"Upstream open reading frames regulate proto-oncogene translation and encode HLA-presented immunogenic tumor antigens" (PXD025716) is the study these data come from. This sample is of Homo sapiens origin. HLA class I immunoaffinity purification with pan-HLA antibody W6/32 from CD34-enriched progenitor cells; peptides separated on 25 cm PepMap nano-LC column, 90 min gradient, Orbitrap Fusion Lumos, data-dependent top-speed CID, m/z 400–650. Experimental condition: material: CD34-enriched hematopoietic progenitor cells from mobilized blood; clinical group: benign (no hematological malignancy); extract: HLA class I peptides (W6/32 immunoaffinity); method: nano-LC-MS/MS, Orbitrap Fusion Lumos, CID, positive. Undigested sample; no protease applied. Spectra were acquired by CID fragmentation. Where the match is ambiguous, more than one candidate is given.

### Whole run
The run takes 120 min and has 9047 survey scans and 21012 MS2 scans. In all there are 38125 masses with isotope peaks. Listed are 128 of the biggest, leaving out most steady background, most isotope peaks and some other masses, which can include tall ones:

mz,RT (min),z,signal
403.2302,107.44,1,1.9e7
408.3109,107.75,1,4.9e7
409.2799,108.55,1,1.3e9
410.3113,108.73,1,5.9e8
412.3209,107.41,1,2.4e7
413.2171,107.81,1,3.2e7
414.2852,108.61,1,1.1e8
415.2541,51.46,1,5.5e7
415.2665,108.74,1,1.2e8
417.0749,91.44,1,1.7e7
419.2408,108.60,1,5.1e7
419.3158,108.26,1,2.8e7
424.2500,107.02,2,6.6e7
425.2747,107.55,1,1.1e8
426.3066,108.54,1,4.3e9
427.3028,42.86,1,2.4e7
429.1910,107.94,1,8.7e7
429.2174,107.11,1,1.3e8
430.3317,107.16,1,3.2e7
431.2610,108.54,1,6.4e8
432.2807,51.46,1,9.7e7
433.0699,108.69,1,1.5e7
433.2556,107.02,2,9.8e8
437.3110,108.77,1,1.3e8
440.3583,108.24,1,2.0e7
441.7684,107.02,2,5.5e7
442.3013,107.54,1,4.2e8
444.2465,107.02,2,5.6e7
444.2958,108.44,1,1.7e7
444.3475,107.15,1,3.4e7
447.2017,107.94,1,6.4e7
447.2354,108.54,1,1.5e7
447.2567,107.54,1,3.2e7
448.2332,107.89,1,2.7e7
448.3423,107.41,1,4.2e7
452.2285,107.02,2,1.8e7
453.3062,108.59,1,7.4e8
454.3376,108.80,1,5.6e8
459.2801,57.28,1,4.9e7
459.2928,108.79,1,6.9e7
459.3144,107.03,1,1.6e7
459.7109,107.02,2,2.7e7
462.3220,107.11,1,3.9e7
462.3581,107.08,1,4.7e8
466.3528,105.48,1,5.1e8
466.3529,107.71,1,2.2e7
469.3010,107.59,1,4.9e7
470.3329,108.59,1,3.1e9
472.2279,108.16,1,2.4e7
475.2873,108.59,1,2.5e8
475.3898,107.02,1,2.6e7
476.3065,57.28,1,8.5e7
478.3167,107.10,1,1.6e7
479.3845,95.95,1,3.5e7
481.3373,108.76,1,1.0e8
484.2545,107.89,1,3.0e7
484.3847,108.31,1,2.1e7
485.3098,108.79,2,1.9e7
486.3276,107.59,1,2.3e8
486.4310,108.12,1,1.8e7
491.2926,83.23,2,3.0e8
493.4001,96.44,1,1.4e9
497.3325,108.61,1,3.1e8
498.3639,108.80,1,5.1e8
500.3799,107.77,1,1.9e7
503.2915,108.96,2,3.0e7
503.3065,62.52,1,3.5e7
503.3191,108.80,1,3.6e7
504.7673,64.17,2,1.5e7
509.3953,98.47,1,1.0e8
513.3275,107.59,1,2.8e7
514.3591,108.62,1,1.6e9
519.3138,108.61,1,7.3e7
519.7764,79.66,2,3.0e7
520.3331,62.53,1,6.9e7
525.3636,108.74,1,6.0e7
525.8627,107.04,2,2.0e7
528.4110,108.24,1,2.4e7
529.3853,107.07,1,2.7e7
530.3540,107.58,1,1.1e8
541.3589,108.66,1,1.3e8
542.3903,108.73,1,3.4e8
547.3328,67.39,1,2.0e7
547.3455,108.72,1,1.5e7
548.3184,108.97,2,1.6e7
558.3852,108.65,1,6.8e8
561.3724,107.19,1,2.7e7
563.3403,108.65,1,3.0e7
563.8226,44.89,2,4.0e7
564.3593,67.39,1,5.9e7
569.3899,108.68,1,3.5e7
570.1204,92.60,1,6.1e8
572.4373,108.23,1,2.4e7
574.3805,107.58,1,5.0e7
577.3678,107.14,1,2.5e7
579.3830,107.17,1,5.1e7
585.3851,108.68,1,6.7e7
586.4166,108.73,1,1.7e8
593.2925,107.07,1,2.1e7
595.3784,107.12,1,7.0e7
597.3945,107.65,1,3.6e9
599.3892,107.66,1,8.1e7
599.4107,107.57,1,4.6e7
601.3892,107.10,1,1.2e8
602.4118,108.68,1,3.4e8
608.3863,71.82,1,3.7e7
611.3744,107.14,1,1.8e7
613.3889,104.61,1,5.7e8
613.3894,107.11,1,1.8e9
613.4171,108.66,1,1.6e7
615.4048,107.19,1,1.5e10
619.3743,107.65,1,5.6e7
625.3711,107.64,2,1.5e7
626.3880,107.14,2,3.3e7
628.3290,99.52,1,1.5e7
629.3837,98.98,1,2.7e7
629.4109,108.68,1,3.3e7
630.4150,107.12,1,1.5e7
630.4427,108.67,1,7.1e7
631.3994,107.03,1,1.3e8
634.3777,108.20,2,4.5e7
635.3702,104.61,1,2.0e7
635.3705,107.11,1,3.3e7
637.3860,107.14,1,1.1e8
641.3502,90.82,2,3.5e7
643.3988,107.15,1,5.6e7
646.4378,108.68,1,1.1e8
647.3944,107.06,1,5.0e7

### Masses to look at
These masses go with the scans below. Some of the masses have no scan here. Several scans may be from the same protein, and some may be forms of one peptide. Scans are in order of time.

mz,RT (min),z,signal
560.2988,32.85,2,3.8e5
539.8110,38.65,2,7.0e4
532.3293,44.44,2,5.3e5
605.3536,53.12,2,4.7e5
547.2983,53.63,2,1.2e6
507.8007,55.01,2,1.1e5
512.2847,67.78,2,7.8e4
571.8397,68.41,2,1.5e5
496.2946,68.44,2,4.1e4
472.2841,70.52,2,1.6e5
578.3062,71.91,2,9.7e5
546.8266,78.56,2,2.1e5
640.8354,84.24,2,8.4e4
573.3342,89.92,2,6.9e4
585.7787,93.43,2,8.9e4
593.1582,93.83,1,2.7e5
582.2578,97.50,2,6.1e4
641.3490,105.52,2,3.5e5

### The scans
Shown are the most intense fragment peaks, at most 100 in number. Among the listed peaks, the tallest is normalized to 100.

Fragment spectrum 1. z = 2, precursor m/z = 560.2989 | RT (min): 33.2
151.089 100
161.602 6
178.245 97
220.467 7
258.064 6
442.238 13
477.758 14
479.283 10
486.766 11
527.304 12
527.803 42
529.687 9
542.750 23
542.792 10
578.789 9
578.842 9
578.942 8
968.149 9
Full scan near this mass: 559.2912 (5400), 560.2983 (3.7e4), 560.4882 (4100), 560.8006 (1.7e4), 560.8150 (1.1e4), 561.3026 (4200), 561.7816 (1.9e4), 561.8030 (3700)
Fragment assignments: none made
Match: no confident match

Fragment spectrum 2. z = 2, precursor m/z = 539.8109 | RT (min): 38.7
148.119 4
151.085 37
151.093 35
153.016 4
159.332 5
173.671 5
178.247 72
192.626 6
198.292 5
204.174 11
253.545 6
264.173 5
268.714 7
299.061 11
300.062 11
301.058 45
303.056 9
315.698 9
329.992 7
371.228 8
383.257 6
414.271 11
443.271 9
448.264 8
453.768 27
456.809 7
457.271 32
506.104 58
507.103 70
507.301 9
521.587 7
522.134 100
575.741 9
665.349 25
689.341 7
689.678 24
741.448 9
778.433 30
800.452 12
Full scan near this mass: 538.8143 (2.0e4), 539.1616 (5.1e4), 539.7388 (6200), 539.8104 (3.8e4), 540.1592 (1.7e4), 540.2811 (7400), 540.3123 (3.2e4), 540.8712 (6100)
Fragment assignments:
414.27 → b(4)
448.26 → b(8)-H2O^2+
453.77 → y(7)^2+
457.27 → b(8)^2+
665.35 → y(5)
778.43 → y(6)
800.45 → b(7)
Match: ATKIEKELF - high, 99%

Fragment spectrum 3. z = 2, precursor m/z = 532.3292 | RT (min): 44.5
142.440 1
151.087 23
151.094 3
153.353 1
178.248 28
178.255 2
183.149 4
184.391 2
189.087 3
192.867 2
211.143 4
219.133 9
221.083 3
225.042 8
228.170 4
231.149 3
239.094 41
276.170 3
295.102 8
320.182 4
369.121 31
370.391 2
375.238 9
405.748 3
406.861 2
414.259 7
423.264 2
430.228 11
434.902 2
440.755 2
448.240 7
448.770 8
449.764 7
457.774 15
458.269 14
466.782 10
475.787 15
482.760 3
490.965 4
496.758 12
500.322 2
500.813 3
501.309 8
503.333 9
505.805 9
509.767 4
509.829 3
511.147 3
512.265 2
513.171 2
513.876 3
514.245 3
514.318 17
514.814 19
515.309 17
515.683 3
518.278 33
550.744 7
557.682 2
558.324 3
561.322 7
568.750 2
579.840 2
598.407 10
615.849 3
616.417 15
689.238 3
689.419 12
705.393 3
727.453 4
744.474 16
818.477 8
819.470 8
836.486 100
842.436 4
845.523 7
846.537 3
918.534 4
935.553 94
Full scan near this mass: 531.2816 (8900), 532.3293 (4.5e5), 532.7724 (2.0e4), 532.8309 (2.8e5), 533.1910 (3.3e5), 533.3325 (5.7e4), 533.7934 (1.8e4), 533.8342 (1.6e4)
Fragment assignments:
189.09 → int(TS)
211.14 → b(2)-NH3
219.13 → y(2)
228.17 → b(2)
276.17 → int(FK)
320.18 → y(3)
375.24 → b(3)
414.26 → b(7)-H2O^2+
423.26 → b(7)^2+
430.23 → y(4)-H2O
448.24 → y(4)
457.77 → b(8)-H2O^2+
458.27 → b(8)-NH3^2+
466.78 → b(8)^2+
503.33 → b(4)
561.32 → y(5)
598.41 → b(5)-H2O
616.42 → b(5)
689.42 → y(6)
727.45 → b(6)-NH3
744.47 → b(6)
818.48 → y(7)-H2O
836.49 → y(7)
845.52 → b(7)
918.53 → y(8)-NH3
935.55 → y(8)
Match: KVFKLQTSL - high, 99%

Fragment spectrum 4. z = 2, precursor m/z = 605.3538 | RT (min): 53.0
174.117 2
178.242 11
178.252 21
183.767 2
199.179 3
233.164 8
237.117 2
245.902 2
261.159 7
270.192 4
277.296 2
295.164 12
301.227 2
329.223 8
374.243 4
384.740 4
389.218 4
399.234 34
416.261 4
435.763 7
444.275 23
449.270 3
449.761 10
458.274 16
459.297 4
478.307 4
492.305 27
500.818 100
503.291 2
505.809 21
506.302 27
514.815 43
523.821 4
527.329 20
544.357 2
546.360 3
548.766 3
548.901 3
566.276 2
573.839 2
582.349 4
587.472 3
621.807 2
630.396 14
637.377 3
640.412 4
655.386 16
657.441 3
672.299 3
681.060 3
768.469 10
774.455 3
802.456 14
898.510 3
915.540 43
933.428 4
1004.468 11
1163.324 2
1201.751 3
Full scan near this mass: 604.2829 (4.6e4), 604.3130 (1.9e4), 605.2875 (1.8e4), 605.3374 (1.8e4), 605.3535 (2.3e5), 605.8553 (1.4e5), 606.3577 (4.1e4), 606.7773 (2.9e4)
Fragment assignments:
233.16 → int(FL-CO)
261.16 → int(FL)
270.19 → b(2)
295.16 → y(2)
374.24 → int(FLL)
389.22 → int(QFL)
399.23 → b(3)
449.27 → b(7)-H2O^2+
449.76 → b(7)-NH3^2+
458.27 → b(7)^2+
505.81 → b(8)-H2O^2+
506.30 → b(8)-NH3^2+
514.82 → b(8)^2+
527.33 → b(4)
637.38 → b(5)-H2O
655.39 → b(5)
774.46 → a(6)
802.46 → b(6)
898.51 → b(7)-NH3
915.54 → b(7)
Match: RIEKQFLLY - high, 99%

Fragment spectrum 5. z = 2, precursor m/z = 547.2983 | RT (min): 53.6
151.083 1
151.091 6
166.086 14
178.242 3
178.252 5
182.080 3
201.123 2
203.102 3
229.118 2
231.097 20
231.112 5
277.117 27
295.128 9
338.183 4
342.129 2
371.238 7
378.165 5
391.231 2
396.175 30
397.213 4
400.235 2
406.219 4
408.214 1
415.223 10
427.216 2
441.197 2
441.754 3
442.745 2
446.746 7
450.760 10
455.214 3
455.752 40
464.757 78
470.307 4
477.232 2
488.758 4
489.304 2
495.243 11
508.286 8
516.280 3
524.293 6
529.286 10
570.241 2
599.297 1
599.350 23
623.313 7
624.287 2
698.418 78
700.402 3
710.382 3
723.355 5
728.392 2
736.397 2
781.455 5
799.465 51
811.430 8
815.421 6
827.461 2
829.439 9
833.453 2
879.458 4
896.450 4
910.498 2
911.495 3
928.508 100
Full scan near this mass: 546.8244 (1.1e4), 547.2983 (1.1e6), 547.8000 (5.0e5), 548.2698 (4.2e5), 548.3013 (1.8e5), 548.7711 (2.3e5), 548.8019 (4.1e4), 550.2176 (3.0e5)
Fragment assignments:
166.09 → y(1)
201.12 → int(VT)
203.10 → int(TE-CO)
229.12 → int(VE)
231.10 → int(TE)
277.12 → y(2)-H2O
295.13 → y(2)
371.24 → b(3)
378.17 → y(3)-H2O
391.23 → b(7)-H2O^2+
396.18 → y(3)
400.24 → b(7)^2+
455.75 → b(8)-H2O^2+
464.76 → b(8)^2+
470.31 → b(4)
477.23 → y(4)-H2O
495.24 → y(4)
599.35 → b(5)
624.29 → y(5)
698.42 → b(6)
723.36 → y(6)
781.46 → b(7)-H2O
799.47 → b(7)
879.46 → y(7)
910.50 → b(8)-H2O
928.51 → b(8)
Match: LTRVEVTEF - high, 99%

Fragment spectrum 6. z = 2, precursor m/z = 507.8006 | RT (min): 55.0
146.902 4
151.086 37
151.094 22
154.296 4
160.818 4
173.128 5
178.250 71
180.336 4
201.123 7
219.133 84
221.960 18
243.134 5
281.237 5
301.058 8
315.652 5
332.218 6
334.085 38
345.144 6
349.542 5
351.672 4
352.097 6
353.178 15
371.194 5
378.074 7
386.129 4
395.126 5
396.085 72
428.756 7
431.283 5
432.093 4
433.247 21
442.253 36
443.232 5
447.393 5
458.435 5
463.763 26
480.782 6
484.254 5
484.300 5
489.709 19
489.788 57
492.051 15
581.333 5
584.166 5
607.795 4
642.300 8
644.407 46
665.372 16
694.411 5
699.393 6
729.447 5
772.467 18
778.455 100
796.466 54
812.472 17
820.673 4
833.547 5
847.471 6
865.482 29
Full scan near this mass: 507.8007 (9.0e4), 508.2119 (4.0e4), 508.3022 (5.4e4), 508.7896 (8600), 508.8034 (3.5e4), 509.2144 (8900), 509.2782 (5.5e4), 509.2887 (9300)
Fragment assignments:
201.12 → y(2)-H2O
219.13 → y(2)
243.13 → b(2)
332.22 → y(3)
353.18 → b(3)-H2O
371.19 → b(3)
431.28 → y(4)
433.25 → b(8)-H2O^2+
442.25 → b(8)^2+
644.41 → y(6)
665.37 → b(6)-H2O
772.47 → y(7)
778.46 → b(7)-H2O
796.47 → b(7)
865.48 → b(8)-H2O
Match: ELQGRVLSL - high, 99%

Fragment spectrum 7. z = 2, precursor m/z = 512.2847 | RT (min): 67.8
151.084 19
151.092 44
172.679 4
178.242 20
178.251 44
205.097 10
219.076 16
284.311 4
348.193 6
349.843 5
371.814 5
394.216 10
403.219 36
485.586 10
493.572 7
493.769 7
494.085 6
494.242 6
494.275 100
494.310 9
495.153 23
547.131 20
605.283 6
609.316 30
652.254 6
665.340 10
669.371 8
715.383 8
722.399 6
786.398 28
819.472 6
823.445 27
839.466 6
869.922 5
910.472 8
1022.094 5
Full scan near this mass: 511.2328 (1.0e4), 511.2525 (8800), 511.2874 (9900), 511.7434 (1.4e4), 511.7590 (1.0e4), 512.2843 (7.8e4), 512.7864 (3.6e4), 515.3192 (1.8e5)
Fragment assignments:
205.10 → y(1)
403.22 → y(7)-H2O^2+
609.32 → y(5)
722.40 → y(6)
819.47 → b(8)
823.45 → y(7)
910.47 → y(8)
Match: ISTLPHGLW - high, 99%

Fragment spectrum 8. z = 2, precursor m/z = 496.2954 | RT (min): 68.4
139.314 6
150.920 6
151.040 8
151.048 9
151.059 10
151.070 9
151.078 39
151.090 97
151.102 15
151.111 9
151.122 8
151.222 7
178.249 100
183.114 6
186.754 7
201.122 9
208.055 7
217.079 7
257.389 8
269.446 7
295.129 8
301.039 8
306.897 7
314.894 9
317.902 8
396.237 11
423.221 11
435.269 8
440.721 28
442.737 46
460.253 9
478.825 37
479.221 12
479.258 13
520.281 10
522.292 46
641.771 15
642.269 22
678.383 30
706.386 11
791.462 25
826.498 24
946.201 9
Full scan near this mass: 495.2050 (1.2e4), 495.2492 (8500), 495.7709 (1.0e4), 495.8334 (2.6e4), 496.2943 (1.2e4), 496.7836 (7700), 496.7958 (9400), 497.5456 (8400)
Fragment assignments:
183.11 → b(2)-H2O
201.12 → b(2)
295.13 → y(2)
396.24 → y(7)^2+
423.22 → y(3)
522.29 → y(4)
678.38 → y(6)
791.46 → y(7)
826.50 → b(8)
Match: LSLGVVKEF - high, 99%

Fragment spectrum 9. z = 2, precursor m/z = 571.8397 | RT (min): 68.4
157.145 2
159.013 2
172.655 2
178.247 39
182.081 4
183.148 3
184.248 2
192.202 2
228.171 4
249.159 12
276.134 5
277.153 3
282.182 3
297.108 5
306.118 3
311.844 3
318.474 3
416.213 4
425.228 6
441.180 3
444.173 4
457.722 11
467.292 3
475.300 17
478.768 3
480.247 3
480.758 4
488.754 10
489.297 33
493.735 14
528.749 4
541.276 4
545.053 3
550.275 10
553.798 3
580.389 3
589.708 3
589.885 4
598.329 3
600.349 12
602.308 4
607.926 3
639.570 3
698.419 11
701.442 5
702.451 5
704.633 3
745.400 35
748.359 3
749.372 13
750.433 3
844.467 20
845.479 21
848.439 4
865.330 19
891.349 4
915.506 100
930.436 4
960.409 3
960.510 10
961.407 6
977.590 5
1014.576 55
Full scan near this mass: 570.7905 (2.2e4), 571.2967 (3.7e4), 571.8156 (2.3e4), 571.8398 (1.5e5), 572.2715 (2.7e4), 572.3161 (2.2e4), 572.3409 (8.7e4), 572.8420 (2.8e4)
Fragment assignments:
228.17 → b(2)
249.16 → int(YL-CO)
277.15 → int(YL)
282.18 → b(3)-NH3
489.30 → b(8)^2+
598.33 → y(4)
701.44 → b(6)
745.40 → y(5)
844.47 → y(6)
915.51 → y(7)
977.59 → b(8)
1014.58 → y(8)
Match: KVAVFRYLF - high, 99%

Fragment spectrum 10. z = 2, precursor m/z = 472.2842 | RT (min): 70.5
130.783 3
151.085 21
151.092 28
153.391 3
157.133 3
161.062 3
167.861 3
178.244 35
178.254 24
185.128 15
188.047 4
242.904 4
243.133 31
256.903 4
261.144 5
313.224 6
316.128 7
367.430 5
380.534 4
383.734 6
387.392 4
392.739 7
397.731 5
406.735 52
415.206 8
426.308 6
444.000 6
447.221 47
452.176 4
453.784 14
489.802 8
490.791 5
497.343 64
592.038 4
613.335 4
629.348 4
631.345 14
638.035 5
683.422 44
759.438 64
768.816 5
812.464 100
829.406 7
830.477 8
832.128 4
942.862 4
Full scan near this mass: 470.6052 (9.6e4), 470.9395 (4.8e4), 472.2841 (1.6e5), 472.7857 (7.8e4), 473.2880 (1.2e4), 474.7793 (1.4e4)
Fragment assignments:
157.13 → a(2)
185.13 → b(2)
243.13 → y(2)-H2O
261.14 → y(2)
313.22 → b(3)
316.13 → int(WE)
397.73 → b(7)-H2O^2+
406.74 → b(7)^2+
426.31 → b(4)
447.22 → y(3)
497.34 → b(5)
613.34 → y(5)-H2O
631.35 → y(5)
683.42 → b(6)
759.44 → y(6)
812.46 → b(7)
830.48 → y(7)
Match: LAKLAWEL - high, 99%

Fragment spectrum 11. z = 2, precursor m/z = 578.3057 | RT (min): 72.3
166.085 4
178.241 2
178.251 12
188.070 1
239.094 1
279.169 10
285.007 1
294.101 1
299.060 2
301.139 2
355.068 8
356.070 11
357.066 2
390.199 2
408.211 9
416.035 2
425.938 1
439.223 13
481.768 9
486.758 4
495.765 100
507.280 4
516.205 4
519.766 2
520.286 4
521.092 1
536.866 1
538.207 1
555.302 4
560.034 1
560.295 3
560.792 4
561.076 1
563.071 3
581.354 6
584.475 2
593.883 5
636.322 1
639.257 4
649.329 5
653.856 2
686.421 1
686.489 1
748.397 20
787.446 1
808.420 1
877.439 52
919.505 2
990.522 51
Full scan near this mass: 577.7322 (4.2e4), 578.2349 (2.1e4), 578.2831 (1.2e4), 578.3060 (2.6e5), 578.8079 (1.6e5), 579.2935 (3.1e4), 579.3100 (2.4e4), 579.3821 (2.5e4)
Fragment assignments:
166.09 → y(1)
279.17 → y(2)
390.20 → y(3)-H2O
408.21 → y(3)
439.22 → b(7)^2+
486.76 → b(8)-H2O^2+
495.77 → b(8)^2+
507.28 → y(4)
520.29 → b(4)
636.32 → y(5)
649.33 → b(5)
748.40 → b(6)
877.44 → b(7)
990.52 → b(8)
Match: RTYVEVELF - high, 99%

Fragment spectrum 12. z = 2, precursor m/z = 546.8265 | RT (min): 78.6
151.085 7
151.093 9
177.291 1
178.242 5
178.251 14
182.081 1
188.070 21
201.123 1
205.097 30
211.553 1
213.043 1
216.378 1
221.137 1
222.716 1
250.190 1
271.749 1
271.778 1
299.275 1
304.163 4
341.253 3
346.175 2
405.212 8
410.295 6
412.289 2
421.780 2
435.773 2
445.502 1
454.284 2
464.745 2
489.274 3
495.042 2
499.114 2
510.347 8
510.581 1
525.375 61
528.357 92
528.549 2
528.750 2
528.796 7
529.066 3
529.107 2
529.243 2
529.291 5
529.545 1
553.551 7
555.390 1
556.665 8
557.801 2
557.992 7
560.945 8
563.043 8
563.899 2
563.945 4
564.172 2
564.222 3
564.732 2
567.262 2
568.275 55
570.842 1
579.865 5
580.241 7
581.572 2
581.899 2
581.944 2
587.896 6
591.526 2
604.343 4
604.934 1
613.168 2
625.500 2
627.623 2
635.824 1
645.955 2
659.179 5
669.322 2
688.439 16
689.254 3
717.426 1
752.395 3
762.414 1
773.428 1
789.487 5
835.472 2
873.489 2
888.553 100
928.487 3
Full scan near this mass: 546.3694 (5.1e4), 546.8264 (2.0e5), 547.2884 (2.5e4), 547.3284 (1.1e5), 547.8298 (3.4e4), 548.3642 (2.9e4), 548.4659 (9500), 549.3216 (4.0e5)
Fragment assignments:
201.12 → int(TV)
205.10 → y(1)
304.16 → y(2)
341.25 → b(3)
405.21 → y(3)
412.29 → b(4)
435.77 → b(8)-H2O^2+
525.38 → b(5)
568.28 → y(4)
688.44 → b(6)
752.40 → y(6)
789.49 → b(7)
888.55 → b(8)
Match: KLVALYTVW - high, 99%

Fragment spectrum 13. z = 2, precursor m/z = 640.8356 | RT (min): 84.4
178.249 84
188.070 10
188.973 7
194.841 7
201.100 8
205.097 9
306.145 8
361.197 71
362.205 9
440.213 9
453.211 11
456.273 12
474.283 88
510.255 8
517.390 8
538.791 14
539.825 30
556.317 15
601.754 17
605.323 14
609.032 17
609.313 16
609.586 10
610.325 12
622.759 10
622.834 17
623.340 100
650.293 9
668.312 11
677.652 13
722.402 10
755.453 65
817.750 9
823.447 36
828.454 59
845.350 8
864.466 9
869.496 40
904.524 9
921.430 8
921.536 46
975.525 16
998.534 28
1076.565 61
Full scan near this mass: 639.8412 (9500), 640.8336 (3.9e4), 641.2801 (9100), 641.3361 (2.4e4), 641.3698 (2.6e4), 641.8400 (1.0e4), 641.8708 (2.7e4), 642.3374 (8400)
Fragment assignments:
205.10 → y(1)
306.15 → y(2)
440.21 → b(5)-H2O
453.21 → y(3)
538.79 → b(10)^2+
609.31 → y(4)
722.40 → y(5)
823.45 → y(6)
828.45 → b(8)
975.53 → b(9)
1076.57 → b(10)
Match: GTADITLRFTW - high, 99%
Probable co-eluting peptide: GLIENPALLRW [z=2] - y(2) 361.20, y(3) 474.28, y(6) 755.45, y(7) 869.50, b(9) 921.54

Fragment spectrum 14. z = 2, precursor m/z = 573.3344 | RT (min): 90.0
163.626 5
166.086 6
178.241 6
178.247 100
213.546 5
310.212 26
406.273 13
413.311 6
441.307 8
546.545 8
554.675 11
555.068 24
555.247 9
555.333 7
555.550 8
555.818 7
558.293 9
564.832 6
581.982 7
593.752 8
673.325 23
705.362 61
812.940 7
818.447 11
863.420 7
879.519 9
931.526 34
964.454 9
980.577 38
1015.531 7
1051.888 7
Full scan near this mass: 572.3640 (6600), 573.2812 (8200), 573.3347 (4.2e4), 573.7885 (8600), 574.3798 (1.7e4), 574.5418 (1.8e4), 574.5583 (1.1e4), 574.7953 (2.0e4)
Fragment assignments:
166.09 → y(1)
310.21 → b(3)-H2O
413.31 → a(4)
441.31 → b(4)
558.29 → y(4)
564.83 → p-NH3^2+
705.36 → y(5)
818.45 → y(6)
879.52 → b(7)
931.53 → y(7)
980.58 → b(8)
1015.53 → y(8)-NH3
Match: LTLLFKYTF - high, 99%

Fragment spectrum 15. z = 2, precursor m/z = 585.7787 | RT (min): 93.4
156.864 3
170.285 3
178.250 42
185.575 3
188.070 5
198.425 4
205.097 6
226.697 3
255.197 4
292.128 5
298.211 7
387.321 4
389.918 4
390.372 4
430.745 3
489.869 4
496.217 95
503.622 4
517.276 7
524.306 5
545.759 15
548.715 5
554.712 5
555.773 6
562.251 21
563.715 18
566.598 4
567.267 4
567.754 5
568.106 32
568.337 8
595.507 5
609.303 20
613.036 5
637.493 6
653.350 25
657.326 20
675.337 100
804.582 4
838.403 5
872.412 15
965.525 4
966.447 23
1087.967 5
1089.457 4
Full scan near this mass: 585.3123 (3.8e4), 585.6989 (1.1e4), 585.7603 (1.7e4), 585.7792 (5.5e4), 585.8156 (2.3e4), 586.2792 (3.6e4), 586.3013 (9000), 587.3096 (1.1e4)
Fragment assignments:
205.10 → y(1)
292.13 → int(YQ)
496.22 → y(3)
562.25 → b(5)
609.30 → y(4)
657.33 → b(6)-H2O
675.34 → b(6)
838.40 → b(7)
966.45 → b(8)
Match: MTLSEIYQW - high, 98%

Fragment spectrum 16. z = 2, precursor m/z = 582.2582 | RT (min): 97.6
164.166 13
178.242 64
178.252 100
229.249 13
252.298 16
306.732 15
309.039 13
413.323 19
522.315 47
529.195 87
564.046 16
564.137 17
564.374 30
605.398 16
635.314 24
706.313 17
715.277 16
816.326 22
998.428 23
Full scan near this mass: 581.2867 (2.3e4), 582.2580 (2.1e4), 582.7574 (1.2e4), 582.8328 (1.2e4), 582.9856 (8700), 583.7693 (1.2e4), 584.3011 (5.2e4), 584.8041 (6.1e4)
Fragment assignments:
529.20 → y(4)
635.31 → b(5)
715.28 → y(5)
816.33 → y(6)
998.43 → b(8)
Match: SLFTWM[Oxidation]ESF - high, 99%

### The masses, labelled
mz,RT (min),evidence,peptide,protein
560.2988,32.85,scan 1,unlabelled,-
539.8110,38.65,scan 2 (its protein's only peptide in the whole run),ATKIEKELF,PHF3 (rests on one peptide)
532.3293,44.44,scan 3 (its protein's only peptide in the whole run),KVFKLQTSL,TOP2A (rests on one peptide)
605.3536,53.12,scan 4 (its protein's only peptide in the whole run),RIEKQFLLY,VMP1 (rests on one peptide)
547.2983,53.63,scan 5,LTRVEVTEF,SET
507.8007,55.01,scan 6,ELQGRVLSL,SYTL1
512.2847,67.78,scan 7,ISTLPHGLW,CIITA
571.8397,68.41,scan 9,KVAVFRYLF,PIEZO1
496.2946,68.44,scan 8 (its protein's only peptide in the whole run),LSLGVVKEF,NAA60 (rests on one peptide)
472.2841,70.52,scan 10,LAKLAWEL,CIITA
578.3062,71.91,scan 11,RTYVEVELF,PLCB2
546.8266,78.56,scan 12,KLVALYTVW,PIEZO1
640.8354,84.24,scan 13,GTADITLRFTW,PIEZO1
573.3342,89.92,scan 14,LTLLFKYTF,XPO6
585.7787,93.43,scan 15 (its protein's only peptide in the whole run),MTLSEIYQW,FOXJ3 (rests on one peptide)
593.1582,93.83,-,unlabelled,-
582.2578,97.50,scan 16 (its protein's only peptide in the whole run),SLFTWM[Oxidation]ESF,CCDC171 (rests on one peptide)
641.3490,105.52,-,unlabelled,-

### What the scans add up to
- Scans 7 and 10: 2 peptides of MHC class II transactivator (CIITA, P33076). These scans cover residues 233-241 and 660-667 of its 1130 residues.
- Scans 9, 12 and 13: 3 peptides of Piezo-type mechanosensitive ion channel component 1 (PIEZO1, Q92508). These scans cover residues 816-824, 1159-1167 and 2295-2305 of its 2521 residues.